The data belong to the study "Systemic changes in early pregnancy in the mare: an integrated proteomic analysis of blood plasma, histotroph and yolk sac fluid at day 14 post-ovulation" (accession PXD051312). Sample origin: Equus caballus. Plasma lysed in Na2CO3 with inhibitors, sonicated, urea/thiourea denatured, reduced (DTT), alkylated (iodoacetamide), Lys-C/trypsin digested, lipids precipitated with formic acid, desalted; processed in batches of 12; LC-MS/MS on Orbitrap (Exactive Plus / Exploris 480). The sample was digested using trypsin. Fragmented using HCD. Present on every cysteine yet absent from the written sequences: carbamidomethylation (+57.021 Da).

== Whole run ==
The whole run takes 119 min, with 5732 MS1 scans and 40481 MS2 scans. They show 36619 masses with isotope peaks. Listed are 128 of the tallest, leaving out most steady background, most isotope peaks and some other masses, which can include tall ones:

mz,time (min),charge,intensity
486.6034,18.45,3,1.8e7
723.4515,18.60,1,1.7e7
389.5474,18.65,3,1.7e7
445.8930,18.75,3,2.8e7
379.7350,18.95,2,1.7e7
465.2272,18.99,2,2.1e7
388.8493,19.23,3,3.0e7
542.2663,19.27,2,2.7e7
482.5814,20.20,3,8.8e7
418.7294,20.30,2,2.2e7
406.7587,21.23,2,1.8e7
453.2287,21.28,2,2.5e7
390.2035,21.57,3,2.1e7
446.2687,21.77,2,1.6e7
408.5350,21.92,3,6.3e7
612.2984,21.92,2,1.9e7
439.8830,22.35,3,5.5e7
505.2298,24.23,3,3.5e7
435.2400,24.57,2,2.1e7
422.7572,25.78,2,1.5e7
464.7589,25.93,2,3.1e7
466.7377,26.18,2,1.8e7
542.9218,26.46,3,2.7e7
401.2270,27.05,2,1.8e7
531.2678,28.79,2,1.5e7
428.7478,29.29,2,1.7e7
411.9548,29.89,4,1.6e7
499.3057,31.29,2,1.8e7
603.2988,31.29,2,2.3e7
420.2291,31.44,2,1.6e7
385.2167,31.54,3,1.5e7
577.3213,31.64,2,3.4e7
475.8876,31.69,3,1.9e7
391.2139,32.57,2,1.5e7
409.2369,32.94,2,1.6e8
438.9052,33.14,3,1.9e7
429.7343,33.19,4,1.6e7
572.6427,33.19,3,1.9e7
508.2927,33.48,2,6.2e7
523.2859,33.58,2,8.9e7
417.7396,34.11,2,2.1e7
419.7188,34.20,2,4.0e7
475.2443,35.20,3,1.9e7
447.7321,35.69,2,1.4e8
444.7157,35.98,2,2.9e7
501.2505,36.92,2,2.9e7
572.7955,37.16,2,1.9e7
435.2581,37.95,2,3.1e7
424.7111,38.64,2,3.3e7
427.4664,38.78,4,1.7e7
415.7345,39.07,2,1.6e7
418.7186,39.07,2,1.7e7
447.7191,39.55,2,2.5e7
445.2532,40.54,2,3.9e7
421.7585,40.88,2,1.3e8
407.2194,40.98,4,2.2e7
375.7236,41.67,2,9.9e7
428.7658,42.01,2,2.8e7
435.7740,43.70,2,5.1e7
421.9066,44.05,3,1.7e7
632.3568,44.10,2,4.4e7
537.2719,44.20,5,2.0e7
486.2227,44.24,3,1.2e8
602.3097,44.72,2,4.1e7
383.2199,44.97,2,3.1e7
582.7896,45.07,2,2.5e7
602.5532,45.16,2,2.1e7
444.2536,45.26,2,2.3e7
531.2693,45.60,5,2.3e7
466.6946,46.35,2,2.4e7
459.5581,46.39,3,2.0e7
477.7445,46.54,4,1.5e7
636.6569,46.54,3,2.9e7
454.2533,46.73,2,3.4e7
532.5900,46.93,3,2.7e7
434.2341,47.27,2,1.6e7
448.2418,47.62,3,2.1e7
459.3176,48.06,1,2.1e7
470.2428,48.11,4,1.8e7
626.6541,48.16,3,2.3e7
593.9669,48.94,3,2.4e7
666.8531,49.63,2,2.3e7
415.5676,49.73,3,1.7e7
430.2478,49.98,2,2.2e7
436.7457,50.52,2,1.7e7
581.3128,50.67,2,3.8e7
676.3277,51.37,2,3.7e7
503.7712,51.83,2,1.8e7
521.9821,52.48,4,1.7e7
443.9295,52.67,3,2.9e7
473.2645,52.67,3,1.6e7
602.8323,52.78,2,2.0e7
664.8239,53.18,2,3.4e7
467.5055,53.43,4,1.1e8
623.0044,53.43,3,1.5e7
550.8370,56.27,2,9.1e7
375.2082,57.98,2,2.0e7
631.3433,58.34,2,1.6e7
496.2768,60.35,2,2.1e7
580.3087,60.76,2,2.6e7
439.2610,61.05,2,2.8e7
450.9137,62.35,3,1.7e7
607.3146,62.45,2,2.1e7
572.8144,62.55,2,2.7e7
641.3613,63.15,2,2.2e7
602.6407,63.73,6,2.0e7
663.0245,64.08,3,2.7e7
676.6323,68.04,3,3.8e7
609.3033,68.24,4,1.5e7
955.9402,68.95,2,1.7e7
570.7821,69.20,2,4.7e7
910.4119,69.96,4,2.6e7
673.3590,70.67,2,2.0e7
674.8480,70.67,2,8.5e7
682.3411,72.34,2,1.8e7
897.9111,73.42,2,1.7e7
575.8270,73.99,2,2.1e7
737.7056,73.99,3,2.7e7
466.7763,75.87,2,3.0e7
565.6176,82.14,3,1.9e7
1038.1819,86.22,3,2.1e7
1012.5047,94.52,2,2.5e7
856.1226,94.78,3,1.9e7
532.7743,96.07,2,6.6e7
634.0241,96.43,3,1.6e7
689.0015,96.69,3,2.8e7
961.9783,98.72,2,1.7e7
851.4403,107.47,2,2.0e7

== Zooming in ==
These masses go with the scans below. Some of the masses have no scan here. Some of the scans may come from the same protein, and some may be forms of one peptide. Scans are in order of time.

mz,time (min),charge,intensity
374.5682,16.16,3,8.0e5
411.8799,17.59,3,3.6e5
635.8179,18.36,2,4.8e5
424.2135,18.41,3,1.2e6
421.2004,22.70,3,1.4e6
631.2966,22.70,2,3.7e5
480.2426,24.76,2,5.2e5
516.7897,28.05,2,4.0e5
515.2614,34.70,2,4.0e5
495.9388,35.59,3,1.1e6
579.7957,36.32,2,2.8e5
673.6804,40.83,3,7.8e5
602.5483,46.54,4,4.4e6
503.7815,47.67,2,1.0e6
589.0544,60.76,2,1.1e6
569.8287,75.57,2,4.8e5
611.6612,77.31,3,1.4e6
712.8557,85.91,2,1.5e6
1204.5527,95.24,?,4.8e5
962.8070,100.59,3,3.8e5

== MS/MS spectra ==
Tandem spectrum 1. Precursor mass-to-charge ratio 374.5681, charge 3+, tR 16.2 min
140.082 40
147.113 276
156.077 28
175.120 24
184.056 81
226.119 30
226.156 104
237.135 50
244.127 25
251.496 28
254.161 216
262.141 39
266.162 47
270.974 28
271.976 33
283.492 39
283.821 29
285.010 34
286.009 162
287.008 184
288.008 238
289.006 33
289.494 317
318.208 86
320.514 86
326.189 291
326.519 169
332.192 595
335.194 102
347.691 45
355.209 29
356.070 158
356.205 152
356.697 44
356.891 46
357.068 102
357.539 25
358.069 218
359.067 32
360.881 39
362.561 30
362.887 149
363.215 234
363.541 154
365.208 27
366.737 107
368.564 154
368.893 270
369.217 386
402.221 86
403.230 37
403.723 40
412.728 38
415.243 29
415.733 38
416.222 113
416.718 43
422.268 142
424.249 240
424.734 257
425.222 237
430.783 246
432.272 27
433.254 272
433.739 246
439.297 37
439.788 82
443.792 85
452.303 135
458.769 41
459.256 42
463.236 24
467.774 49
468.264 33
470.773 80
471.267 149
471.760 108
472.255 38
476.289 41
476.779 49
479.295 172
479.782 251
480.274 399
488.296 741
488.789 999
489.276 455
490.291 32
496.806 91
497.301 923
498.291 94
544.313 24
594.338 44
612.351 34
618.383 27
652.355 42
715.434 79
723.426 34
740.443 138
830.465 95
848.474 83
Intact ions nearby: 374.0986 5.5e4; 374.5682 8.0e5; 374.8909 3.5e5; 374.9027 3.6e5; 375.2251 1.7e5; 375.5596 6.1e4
Annotated peaks: y_1 +K (147.113); y_2 +D (262.141); y_6 (740.443); y_8++ +PR (497.301); b_2 +KP (226.156); b_5++ +RPR (318.208); b_6++ +P (366.737); b_7++ +K (430.783); b_8++ +D (488.296); y_2-H2O (244.127); y_8-NH3++ (488.789); b_5-NH3 (618.383); b_6-NH3 (715.434); b_7-NH3++ (422.268); b_8-H2O++ (479.295); b_8-NH3++ (479.782); precursor-H2O+++ (368.564); precursor-NH3+++ (368.893); PRPKD internal (594.338)
Ranking:
1. KPRPRPKDK, 99%

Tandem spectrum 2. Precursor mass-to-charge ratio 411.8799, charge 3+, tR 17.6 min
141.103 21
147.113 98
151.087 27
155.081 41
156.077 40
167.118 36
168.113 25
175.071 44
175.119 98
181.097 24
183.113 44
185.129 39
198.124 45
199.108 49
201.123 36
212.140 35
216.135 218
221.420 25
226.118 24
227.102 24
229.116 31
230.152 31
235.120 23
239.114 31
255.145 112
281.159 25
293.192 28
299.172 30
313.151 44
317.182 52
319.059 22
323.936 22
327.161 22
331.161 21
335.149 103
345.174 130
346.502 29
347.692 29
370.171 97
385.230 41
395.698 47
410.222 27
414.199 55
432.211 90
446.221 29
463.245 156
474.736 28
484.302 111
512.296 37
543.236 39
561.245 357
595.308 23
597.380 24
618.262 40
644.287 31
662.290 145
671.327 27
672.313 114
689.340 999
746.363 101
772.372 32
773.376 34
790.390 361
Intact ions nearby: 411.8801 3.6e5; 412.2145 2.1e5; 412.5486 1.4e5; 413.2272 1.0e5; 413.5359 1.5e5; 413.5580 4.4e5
Annotated peaks: y_1 +K (147.113); y_3 +CR (463.245); y_5 +PE (689.340); y_5++ (345.174); y_6 +T (790.390); y_6++ (395.698); b_2 +ID (229.116); y_3-NH3 (446.221); y_5-H2O (671.327); y_5-NH3 (672.313); y_6-H2O (772.372); a_2 (201.123); TP-H2O internal (181.097); SK-H2O internal (198.124); TP internal (199.108); KT-H2O internal (212.140); SK internal (216.135); PE internal (227.102); KT internal (230.152); SKT-H2O internal (299.172); DSK-H2O internal (313.151); SKT internal (317.182); DSK internal (331.161); DSKT internal (432.211); PECR internal (543.236)
Ranking:
1. IDSKTPECRK, 98%

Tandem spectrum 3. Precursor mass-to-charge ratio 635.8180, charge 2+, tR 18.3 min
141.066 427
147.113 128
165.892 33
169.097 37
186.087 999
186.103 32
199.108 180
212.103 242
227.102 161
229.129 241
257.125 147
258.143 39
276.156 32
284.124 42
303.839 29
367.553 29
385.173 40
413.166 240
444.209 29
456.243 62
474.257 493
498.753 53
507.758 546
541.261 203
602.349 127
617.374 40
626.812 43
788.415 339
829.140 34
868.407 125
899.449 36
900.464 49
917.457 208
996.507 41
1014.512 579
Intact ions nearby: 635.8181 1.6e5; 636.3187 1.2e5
Annotated peaks: y_1 +K (147.113); y_2 +E (276.156); y_4 +PT (474.257); y_5 +K (602.349); y_7 +GE (788.415); y_8 +E (917.457); y_9 +P (1014.512); y_9++ (507.758); b_3 +GGA (186.087); b_4 +A (257.125); y_2-H2O (258.143); y_4-H2O (456.243); y_8-H2O (899.449); y_9-H2O (996.507); y_9-H2O++ (498.753); a_4 (229.129); precursor-H2O++ (626.812); AP internal (169.097); PT internal (199.108); PE internal (227.102); PEG internal (284.124); PEGE internal (413.166); EGEK internal (444.209); PEGEK internal (541.261)
Ranking:
1. GGAAPEGEKPTEK, 99%

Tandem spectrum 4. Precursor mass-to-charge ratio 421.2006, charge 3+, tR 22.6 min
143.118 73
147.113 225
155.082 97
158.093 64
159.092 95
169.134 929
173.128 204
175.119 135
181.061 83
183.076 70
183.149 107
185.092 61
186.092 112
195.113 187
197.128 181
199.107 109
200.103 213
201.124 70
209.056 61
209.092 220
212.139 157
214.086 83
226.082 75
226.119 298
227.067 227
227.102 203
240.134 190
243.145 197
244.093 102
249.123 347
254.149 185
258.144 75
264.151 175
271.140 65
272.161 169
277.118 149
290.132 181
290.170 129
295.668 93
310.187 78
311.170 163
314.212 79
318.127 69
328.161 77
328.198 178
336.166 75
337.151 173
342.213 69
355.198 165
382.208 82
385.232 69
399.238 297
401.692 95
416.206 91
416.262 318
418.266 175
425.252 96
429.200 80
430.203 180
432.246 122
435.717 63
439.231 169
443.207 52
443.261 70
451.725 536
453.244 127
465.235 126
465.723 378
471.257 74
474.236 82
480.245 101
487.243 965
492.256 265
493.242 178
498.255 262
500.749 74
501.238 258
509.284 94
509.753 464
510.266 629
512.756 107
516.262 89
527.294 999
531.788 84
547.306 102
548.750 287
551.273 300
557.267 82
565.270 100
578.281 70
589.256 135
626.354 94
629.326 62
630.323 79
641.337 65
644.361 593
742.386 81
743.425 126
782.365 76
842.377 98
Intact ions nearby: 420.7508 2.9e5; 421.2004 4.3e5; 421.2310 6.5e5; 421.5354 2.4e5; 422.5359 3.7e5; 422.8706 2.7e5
Annotated peaks: y_1 +R (175.119); y_3 +LQ (416.262); y_8++ (509.753); b_2 +EN (244.093); y_1-NH3 (158.093); y_3-NH3 (399.238); y_4-H2O (527.294); y_4-H2O++ (264.151); y_8-H2O++ (500.749); y_8-NH3++ (501.238); b_2-H2O (226.082); b_2-NH3 (227.067)
Ranking:
1. ENNEMVELQR, 85%
2. anything else, 15%

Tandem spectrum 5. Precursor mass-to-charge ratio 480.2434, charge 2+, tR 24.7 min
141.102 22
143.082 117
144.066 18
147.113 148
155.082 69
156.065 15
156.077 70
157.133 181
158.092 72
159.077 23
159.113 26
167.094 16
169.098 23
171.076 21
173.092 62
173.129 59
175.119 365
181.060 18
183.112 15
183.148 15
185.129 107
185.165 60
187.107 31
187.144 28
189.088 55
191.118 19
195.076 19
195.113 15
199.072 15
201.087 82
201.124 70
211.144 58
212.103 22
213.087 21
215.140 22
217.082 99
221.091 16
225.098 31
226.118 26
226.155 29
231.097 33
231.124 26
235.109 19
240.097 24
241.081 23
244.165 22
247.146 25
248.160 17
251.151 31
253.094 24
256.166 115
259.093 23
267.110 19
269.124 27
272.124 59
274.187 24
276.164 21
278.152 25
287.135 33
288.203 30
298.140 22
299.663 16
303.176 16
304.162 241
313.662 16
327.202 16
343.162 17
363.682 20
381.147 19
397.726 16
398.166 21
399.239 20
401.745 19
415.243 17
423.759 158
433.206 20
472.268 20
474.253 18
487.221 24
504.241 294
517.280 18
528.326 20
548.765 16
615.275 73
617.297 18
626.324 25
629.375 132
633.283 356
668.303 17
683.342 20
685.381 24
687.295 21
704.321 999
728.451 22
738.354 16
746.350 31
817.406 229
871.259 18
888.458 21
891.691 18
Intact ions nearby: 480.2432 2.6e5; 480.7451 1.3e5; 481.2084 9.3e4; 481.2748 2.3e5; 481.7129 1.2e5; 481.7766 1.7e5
Annotated peaks: y_1 +R (175.119); y_2 +E (304.162); y_3 +E (433.206); y_4 +A (504.241); y_5 +E (633.283); y_6 +A (704.321); y_7 +I (817.406); b_2 +AA (143.082); b_3 +I (256.166); b_4 +A (327.202); y_1-NH3 (158.092); y_2-NH3 (287.135); y_4-NH3 (487.221); y_5-H2O (615.275); y_6-NH3 (687.295); AI-CO internal (157.133); AE-CO internal (173.092); AI internal (185.129); AE internal (201.087); EE-CO internal (231.097); EE-H2O internal (241.081); EE internal (259.093); AEA internal (272.124)
Ranking:
1. AAIAEAEER, 99%

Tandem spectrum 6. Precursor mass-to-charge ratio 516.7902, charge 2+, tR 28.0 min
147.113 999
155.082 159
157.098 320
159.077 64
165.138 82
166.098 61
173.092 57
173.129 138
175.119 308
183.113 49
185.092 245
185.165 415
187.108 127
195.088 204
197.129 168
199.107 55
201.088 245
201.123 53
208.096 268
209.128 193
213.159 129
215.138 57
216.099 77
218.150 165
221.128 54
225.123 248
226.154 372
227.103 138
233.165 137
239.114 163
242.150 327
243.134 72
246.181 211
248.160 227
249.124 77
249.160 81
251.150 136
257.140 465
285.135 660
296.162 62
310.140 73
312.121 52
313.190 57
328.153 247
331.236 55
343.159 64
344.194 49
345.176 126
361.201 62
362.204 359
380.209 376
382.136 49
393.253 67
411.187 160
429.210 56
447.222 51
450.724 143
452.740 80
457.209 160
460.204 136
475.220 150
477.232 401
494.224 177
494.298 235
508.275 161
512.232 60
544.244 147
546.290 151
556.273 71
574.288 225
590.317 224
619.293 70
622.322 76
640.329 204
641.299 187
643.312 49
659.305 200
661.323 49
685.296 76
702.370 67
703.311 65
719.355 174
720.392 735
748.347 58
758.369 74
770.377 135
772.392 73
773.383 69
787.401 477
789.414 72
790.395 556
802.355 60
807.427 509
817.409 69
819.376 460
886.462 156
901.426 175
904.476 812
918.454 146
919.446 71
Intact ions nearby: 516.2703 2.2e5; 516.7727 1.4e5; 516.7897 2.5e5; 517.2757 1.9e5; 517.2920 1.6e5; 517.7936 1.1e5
Annotated peaks: y_1 +K (147.113); y_2 +V (246.181); y_3 +F (393.253); y_4 +T (494.298); y_6 +PE (720.392); y_7 +S (807.427); y_8 +P (904.476); y_8++ (452.740); b_2 +KP (226.154); b_3 +S (313.190); b_6 +PET (640.329); b_7 +F (787.401); b_8 +V (886.462); y_7-H2O (789.414); y_7-NH3 (790.395); b_2-NH3 (209.128); b_3-NH3 (296.162); b_6-H2O (622.322); b_7-NH3 (770.377); precursor-NH3++ (508.275); PET-H2O internal (310.140); PET internal (328.153); PSPE internal (411.187); PETF internal (475.220); ETFV internal (477.232); PSPET internal (512.232); PETFV internal (574.288); PSPETF internal (659.305)
Ranking:
1. KPSPETFVK, 99%

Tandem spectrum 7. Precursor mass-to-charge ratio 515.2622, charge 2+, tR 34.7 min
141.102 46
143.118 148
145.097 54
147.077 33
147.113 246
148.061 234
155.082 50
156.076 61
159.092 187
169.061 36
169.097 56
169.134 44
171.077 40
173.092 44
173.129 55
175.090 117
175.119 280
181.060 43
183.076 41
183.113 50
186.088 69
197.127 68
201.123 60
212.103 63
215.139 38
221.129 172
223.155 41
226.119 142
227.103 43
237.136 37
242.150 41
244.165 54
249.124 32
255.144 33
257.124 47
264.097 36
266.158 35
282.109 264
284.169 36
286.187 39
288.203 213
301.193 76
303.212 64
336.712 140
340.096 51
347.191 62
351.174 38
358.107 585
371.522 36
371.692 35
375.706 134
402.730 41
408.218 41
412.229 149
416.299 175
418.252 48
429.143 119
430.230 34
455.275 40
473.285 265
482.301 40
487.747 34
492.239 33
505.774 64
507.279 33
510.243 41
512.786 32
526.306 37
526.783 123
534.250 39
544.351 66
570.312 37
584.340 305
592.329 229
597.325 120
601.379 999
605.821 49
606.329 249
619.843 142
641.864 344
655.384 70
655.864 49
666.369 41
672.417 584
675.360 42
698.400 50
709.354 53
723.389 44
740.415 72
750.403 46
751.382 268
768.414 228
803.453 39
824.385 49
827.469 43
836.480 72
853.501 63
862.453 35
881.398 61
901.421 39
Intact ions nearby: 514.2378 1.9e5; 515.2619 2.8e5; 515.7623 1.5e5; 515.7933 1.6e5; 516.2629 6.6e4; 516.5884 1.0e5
Annotated peaks: y_1 +K (147.113); y_2 +R (303.212); y_3 +L (416.299); y_4 +Q (544.351); y_5 +G (601.379); y_5++ (301.193); y_6 +A (672.417); y_6++ (336.712); y_7 +M (803.453); b_3 +[-17.0265]-QDM (358.107); b_4 +A (429.143); y_2-NH3 (286.187); y_6-NH3 (655.384); b_3-H2O (340.096); AGQ internal (257.124); GQLR internal (455.275)
Ranking:
1. [-17.0265]-QDMAGQLRK, 99%

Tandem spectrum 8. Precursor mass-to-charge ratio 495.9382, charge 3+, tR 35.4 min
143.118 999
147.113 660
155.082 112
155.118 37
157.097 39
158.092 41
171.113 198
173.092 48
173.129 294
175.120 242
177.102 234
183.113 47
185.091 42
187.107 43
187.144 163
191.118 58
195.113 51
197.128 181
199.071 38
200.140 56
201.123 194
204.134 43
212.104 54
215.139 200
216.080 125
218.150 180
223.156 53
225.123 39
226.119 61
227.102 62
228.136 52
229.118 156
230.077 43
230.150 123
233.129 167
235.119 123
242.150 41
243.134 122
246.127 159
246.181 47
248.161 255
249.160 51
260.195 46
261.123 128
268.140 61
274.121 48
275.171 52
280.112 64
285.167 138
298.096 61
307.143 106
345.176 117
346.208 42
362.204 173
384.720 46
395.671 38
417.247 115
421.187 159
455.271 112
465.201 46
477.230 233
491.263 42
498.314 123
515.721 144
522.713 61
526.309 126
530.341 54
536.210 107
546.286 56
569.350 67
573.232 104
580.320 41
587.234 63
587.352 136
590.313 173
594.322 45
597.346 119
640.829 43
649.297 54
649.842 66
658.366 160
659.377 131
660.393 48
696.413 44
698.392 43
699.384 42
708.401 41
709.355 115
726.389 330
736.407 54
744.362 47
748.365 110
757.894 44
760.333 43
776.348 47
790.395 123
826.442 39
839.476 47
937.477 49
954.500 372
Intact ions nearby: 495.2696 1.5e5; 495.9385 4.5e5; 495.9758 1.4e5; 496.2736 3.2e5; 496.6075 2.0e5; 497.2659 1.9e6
Annotated peaks: y_1 +K (147.113); y_2 +T (248.161); y_3 +N (362.204); y_4 +D (477.230); y_5 +I (590.313); y_7 +AE (790.395); y_10++ +RLQ (594.322); b_2 +AV (171.113); b_4 +QR (455.271); b_6 +LQ (696.413); y_2-H2O (230.150); y_3-NH3 (345.176); y_3-NH3++ (173.092); y_11-NH3++ (649.842); a_2 (143.118); QRLQ internal (526.309)
Ranking:
1. AVQRLQAEIDNTK, 99%

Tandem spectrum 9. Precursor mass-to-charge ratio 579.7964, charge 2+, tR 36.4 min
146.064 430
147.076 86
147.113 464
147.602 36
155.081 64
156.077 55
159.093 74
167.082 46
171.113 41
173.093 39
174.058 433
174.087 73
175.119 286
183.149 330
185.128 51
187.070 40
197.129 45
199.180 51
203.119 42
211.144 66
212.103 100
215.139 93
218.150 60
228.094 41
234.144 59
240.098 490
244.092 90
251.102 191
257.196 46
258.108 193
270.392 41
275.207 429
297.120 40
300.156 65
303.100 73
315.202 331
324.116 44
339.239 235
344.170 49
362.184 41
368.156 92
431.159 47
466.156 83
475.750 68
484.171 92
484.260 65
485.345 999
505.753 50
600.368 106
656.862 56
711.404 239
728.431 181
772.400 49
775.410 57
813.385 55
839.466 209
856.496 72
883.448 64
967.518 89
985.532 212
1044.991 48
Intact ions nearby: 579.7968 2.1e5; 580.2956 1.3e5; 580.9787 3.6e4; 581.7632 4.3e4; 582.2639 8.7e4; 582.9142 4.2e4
Annotated peaks: y_1 +K (147.113); y_2 +K (275.207); y_4 +PI (485.345); y_5 +D (600.368); y_6 +Q (728.431); y_7 +Q (856.496); y_8 +E (985.532); b_1 +[+42.0106]-M (174.058); b_2 +E (303.100); b_3 +Q (431.159); y_2-H2O (257.196); y_6-NH3 (711.404); y_7-NH3 (839.466); y_8-H2O (967.518); y_8-H2O++ (484.260); a_1 (146.064); PI-CO internal (183.149); PI internal (211.144); EQ-H2O internal (240.098); QD internal (244.092); EQ internal (258.108); PIK internal (339.239)
Ranking:
1. [+42.0106]-MEQQDPIKK, 99%

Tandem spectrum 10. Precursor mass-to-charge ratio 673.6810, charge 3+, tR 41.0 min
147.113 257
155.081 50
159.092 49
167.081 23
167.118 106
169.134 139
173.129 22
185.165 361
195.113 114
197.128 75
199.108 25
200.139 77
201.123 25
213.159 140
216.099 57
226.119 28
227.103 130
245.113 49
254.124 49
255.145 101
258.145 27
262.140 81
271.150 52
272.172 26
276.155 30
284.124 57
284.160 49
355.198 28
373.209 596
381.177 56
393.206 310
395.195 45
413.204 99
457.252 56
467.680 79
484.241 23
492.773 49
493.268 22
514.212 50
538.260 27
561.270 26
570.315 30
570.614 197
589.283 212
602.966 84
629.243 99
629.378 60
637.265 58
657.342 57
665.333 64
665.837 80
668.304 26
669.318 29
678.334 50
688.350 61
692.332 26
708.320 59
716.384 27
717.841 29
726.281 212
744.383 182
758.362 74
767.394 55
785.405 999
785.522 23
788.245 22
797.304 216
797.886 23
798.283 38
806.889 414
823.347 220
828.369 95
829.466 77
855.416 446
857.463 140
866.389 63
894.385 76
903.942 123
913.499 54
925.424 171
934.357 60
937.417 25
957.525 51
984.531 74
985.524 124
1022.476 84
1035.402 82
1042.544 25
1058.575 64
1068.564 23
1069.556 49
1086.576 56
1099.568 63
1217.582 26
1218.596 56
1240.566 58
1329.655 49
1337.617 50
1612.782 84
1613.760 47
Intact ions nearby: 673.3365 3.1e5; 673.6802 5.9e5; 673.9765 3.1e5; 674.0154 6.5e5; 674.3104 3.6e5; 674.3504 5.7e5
Annotated peaks: y_1 +K (147.113); y_2 +E (276.155); y_3 +P (373.209); y_5 +SE (589.283); y_6 +V (688.350); y_7 +P (785.405); y_7++ (393.206); y_8 +K (913.499); y_8++ (457.252); y_9 +A (984.531); y_9++ (492.773); y_10 +D (1099.568); y_12 +TE (1329.655); y_12++ (665.333); y_14++ +GE (758.362); y_15 +P (1612.782); y_15++ (806.889); y_16++ +P (855.416); y_16+++ (570.614); y_17++ +P (903.942); y_17+++ (602.966); b_2 +VI (213.159); y_2-H2O (258.145); y_3-H2O (355.198); y_4-H2O (484.241); y_7-H2O (767.394); y_15-H2O++ (797.886); b_13-H2O++ (657.342); a_2 (185.165); PG internal (155.081); PP-CO internal (167.118); PV-CO internal (169.134); PP internal (195.113); PV internal (197.128); EP-CO internal (199.108); AK internal (200.139); EP internal (227.103); PGE internal (284.124); PVS internal (284.160); PPGE internal (381.177); PVSE internal (413.204); PGETE internal (514.212); PGETED internal (629.243); y_12++ 13C (665.837)
Ranking:
1. VIPPPGETEDAKPVSEPEK, 99%

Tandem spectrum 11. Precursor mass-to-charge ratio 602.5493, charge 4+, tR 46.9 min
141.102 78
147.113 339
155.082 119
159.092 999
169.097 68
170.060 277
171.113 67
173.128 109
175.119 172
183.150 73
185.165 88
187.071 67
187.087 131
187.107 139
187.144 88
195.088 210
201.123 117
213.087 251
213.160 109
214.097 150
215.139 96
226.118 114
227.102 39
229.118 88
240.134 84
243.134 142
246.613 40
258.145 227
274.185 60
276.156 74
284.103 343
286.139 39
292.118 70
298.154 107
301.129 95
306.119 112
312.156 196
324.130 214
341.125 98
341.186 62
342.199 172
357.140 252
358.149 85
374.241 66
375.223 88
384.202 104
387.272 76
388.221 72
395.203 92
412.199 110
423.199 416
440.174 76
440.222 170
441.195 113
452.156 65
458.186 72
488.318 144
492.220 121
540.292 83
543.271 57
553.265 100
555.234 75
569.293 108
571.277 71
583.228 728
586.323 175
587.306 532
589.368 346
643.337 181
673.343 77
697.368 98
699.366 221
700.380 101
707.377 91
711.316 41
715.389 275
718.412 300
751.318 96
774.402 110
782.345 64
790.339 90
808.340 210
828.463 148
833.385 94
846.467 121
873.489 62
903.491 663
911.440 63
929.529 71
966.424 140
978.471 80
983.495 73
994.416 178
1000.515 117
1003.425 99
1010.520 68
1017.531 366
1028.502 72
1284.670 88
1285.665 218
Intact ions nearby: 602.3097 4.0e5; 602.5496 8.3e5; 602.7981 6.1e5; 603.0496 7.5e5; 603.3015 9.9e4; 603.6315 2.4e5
Annotated peaks: none
Ranking: no peptide assigned

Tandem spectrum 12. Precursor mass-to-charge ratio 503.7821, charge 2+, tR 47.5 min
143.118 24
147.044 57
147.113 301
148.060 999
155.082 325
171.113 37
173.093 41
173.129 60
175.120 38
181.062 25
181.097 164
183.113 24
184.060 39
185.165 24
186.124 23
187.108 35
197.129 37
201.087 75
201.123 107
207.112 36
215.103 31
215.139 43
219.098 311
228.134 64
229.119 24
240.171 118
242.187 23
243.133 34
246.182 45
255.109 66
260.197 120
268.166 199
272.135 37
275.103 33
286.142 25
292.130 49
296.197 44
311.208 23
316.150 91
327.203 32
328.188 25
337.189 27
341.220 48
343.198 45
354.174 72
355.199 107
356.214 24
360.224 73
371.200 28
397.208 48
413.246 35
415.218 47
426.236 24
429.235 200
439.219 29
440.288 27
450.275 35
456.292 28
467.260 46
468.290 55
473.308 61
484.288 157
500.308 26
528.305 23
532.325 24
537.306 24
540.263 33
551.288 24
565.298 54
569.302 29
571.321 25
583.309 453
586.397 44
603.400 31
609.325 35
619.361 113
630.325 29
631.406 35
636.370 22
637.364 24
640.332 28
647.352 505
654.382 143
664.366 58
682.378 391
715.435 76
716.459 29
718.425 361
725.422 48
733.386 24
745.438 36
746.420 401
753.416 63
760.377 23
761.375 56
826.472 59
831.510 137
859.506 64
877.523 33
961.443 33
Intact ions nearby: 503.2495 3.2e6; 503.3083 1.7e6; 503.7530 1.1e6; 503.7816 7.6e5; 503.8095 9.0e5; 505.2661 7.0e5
Annotated peaks: y_1 +K (147.113); y_2 +V (246.182); y_3 +N (360.224); y_4 +L (473.308); y_5 +L (586.397); y_6 +E (715.435); b_2 +YQ (292.130); y_3-NH3 (343.198); y_7-NH3 (826.472); y_7-H2O++ (413.246); b_2-NH3 (275.103)
Ranking:
1. YQELLNVK, 99%

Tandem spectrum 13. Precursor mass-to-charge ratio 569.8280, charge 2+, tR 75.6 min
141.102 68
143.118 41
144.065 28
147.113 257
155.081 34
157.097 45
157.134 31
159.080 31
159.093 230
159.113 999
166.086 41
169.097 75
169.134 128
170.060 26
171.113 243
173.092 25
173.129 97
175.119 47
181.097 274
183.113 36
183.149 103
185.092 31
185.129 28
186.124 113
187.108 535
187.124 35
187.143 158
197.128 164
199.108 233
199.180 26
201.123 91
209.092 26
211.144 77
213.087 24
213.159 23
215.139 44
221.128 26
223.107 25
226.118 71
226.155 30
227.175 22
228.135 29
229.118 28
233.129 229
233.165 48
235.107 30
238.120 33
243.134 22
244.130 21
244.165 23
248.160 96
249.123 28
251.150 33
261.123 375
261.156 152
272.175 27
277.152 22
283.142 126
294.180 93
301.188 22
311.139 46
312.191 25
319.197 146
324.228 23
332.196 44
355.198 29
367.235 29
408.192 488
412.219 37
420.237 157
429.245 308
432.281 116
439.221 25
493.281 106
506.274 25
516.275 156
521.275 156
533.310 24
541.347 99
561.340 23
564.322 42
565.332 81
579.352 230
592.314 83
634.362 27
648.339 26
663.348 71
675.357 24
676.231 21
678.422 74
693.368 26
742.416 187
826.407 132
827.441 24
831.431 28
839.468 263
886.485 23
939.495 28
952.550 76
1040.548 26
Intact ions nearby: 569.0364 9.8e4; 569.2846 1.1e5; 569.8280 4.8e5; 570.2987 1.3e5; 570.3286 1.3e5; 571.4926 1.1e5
Annotated peaks: y_1 +K (147.113); y_2 +T (248.160); y_3 +A (319.197); y_4 +I (432.281); y_5 +F (579.352); y_6 +Y (742.416); y_7 +P (839.468); y_7++ (420.237); y_8 +L (952.550); b_2 +SV (187.108); y_3-H2O (301.188); y_5-H2O (561.340); b_2-H2O (169.097); a_2 (159.113); FIA internal (332.196); PYF internal (408.192); LPYF internal (521.275); PYFIA internal (592.314)
Ranking:
1. SVLPYFIATK, 99%

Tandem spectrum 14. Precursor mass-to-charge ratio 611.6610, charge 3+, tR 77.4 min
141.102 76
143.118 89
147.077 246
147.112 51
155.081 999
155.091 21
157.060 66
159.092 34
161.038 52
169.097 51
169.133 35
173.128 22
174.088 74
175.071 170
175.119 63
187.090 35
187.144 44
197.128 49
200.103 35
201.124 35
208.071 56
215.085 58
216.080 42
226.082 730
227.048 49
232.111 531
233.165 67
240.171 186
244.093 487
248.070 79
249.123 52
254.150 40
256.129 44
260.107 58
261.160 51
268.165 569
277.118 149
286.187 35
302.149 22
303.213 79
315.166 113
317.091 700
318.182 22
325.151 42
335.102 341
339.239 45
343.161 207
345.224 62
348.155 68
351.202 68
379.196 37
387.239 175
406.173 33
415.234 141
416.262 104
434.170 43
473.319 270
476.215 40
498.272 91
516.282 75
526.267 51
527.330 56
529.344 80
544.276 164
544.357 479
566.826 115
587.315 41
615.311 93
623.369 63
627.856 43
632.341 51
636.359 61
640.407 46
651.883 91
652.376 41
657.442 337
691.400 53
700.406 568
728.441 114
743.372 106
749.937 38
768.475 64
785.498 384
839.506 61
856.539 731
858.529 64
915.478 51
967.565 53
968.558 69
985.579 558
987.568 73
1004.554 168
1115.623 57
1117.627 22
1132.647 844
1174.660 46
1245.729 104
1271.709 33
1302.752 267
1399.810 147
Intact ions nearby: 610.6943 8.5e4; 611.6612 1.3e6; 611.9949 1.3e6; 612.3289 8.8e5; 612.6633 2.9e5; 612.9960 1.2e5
Annotated peaks: y_1 +K (147.112); y_2 +R (303.213); y_4 +GL (473.319); y_5 +A (544.357); y_6 +I (657.442); y_7 +Q (785.498); y_8 +A (856.539); y_9 +E (985.579); y_10 +F (1132.647); y_10++ (566.826); y_11 +I (1245.729); y_11++ (623.369); y_12 +G (1302.752); y_12++ (651.883); y_13 +P (1399.810); y_13++ (700.406); y_14++ +V (749.937); b_2 +SS (175.071); b_3 +C (335.102); b_4 +V (434.170); y_2-NH3 (286.187); y_5-NH3 (527.330); y_7-NH3 (768.475); y_8-NH3 (839.506); y_9-H2O (967.565); y_9-NH3 (968.558); y_10-NH3 (1115.623); y_13-H2O++ (691.400); b_2-H2O (157.060); b_3-H2O (317.091); a_2 (147.077); a_4 (406.173); PG internal (155.081); VP-CO internal (169.133); VP internal (197.128); AQ internal (200.103); CV-CO internal (232.111); IF-CO internal (233.165); SC internal (248.070); FE-CO internal (249.123); VPG internal (254.150); CV internal (260.107); IF internal (261.160); PGI internal (268.165); FE internal (277.118); GIF internal (318.182); FEA internal (348.155); PGIF internal (415.234); FEAQ internal (476.215); PGIFE internal (544.276); PGIFEA internal (615.311)
Ranking:
1. SSCVPGIFEAQIAGLRK, 99%

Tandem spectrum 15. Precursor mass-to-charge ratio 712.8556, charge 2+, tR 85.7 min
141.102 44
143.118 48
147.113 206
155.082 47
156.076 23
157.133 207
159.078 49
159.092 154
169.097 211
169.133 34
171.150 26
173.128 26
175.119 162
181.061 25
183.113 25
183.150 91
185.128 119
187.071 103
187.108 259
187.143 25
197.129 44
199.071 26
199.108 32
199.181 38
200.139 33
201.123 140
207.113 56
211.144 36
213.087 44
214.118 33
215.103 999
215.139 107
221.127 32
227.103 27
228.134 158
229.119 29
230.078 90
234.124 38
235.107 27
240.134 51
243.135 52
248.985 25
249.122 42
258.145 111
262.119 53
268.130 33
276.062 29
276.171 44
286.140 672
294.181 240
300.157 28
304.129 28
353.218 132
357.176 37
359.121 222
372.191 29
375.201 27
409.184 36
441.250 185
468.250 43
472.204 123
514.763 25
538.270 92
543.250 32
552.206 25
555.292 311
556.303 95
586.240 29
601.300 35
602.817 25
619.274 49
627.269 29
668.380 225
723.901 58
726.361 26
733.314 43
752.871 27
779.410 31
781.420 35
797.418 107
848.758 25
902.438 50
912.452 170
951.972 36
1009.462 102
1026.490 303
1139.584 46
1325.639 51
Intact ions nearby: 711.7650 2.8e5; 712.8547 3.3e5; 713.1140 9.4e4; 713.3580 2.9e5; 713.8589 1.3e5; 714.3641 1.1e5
Annotated peaks: y_1 +K (147.113); y_2 +F (294.181); y_3 +F (441.250); y_4 +N (555.292); y_5 +I (668.380); y_6 +E (797.418); y_7 +D (912.452); y_8 +N (1026.490); y_9 +L (1139.584); y_11 +DA (1325.639); b_2 +VD (215.103); b_3 +A (286.140); y_2-H2O (276.171); y_4-NH3 (538.270); y_6-H2O (779.410); y_8-NH3 (1009.462); b_3-H2O (268.130); a_2 (187.108); a_3 (258.145); AL-CO internal (157.133); DA-CO internal (159.078); AL internal (185.128); DA internal (187.071); LN-CO internal (200.139); EI-CO internal (215.139); LN internal (228.134); ND internal (230.078); NF-CO internal (234.124); EI internal (243.135); NF internal (262.119); DAL internal (300.157); EIN internal (357.176); NDE internal (359.121); INF internal (375.201); LNDE internal (472.204)
Ranking:
1. VDALNDEINFFK, 99%

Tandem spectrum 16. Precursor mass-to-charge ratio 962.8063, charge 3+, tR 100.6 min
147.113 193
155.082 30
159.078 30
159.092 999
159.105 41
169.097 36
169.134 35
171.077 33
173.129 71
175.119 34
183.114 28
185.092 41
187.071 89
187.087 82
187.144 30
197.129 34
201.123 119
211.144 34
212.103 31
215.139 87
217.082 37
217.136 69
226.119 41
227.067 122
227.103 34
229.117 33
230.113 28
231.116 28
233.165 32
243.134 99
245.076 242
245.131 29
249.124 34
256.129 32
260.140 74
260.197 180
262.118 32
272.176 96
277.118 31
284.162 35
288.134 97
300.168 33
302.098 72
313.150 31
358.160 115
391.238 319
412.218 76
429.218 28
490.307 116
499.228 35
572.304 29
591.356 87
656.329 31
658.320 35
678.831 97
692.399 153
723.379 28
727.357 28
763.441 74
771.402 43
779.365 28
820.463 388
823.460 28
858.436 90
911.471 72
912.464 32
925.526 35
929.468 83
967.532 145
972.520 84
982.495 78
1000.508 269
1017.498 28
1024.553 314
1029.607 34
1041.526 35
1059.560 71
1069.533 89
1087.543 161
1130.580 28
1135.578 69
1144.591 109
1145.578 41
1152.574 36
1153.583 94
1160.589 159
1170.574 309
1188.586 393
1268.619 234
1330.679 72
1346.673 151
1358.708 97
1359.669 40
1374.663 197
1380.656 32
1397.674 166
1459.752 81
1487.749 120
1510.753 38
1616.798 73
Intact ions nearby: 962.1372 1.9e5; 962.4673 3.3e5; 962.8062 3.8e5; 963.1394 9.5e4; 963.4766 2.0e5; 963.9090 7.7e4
Annotated peaks: y_1 +K (147.113); y_2 +L (260.197); y_3 +M (391.238); y_4 +V (490.307); y_5 +T (591.356); y_6 +T (692.399); y_7 +A (763.441); y_8 +G (820.463); y_9 +F (967.532); y_10 +G (1024.553); y_11 +E (1153.583); y_12 +D (1268.619); y_13 +E (1397.674); y_14 +L (1510.753); b_2 +ED (245.076); b_3 +I (358.160); b_6 +SGR (658.320); b_7 +L (771.402); b_8 +S (858.436); b_9 +A (929.468); b_10 +A (1000.508); b_11 +S (1087.543); b_12 +T (1188.586); b_13 +W (1374.663); b_14 +L (1487.749); b_15 +E (1616.798); y_11-H2O (1135.578); y_13-NH3 (1380.656); b_2-H2O (227.067); b_9-H2O (911.471); b_10-H2O (982.495); b_11-H2O (1069.533); b_12-H2O (1170.574); b_13-H2O++ (678.831); a_2 (217.082); a_10 (972.520); a_12 (1160.589); a_13 (1346.673); a_14 (1459.752); SA internal (159.078); IS-CO internal (173.129); IS-H2O internal (183.114); EG internal (187.071); IS internal (201.123); SAA-H2O internal (212.103); LE-CO internal (215.139); ML-CO internal (217.136); DI internal (229.117); SAA internal (230.113); VM internal (231.116); LE internal (243.134); ML internal (245.131); TW-CO internal (260.140); GFG internal (262.118); TW internal (288.134); DEG internal (302.098); imm(W) (159.092)
Ranking:
1. EDISGRLSAASTWLEDEGFGATTVMLK selected as M+2, 99%

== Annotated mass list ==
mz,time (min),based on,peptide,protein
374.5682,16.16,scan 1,KPRPRPKDK,HYOU1
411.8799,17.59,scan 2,IDSKTPECRK,VTA1
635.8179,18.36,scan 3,GGAAPEGEKPTEK,HYOU1
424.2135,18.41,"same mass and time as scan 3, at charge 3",GGAAPEGEKPTEK,HYOU1
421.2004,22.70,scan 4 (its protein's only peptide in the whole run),ENNEMVELQR,BICD1 (rests on one peptide)
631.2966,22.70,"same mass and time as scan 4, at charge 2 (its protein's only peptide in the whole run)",ENNEMVELQR,BICD1 (rests on one peptide)
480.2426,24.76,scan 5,AAIAEAEER,KRT7 (or a close relative)
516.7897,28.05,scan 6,KPSPETFVK,HSD17B12
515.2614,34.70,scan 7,[-17.0265]-QDMAGQLRK,KRT7 (or a close relative)
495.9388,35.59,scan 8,AVQRLQAEIDNTK,KRT7 (or a close relative)
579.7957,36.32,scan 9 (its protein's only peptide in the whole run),[+42.0106]-MEQQDPIKK,SLC2A5 (rests on one peptide)
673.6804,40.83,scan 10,VIPPPGETEDAKPVSEPEK,HYOU1
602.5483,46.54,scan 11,unknown,-
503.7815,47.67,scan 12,YQELLNVK,KRT7 (or a close relative)
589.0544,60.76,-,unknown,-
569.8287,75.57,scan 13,SVLPYFIATK,HSD17B12
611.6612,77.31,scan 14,SSCVPGIFEAQIAGLRK,KRT7 (or a close relative)
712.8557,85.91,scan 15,VDALNDEINFFK,KRT7 (or a close relative)
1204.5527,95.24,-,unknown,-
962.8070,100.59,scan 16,EDISGRLSAASTWLEDEGFGATTVMLK selected as M+2,HYOU1

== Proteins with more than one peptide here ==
- Scans 1, 3, 10 and 16: 4 peptides of Hypoxia up-regulated protein 1 (HYOU1, A0A9L0R567). These scans cover residues 652-664, 778-804, 922-930 and 950-968 of its 1007 residues.
- Scans 5, 7, 8, 12, 14 and 15: 6 peptides of Keratin, type II cytoskeletal 7 (KRT7, A0A5F5Q155). These scans cover residues 134-150, 215-226, 314-326, 334-342 and 366-382 of its 504 residues.
- Scans 6 and 13: 2 peptides of Very-long-chain 3-oxoacyl-CoA reductase (HSD17B12, F6Q4Z8). These scans cover residues 227-236 and 247-255 of its 310 residues.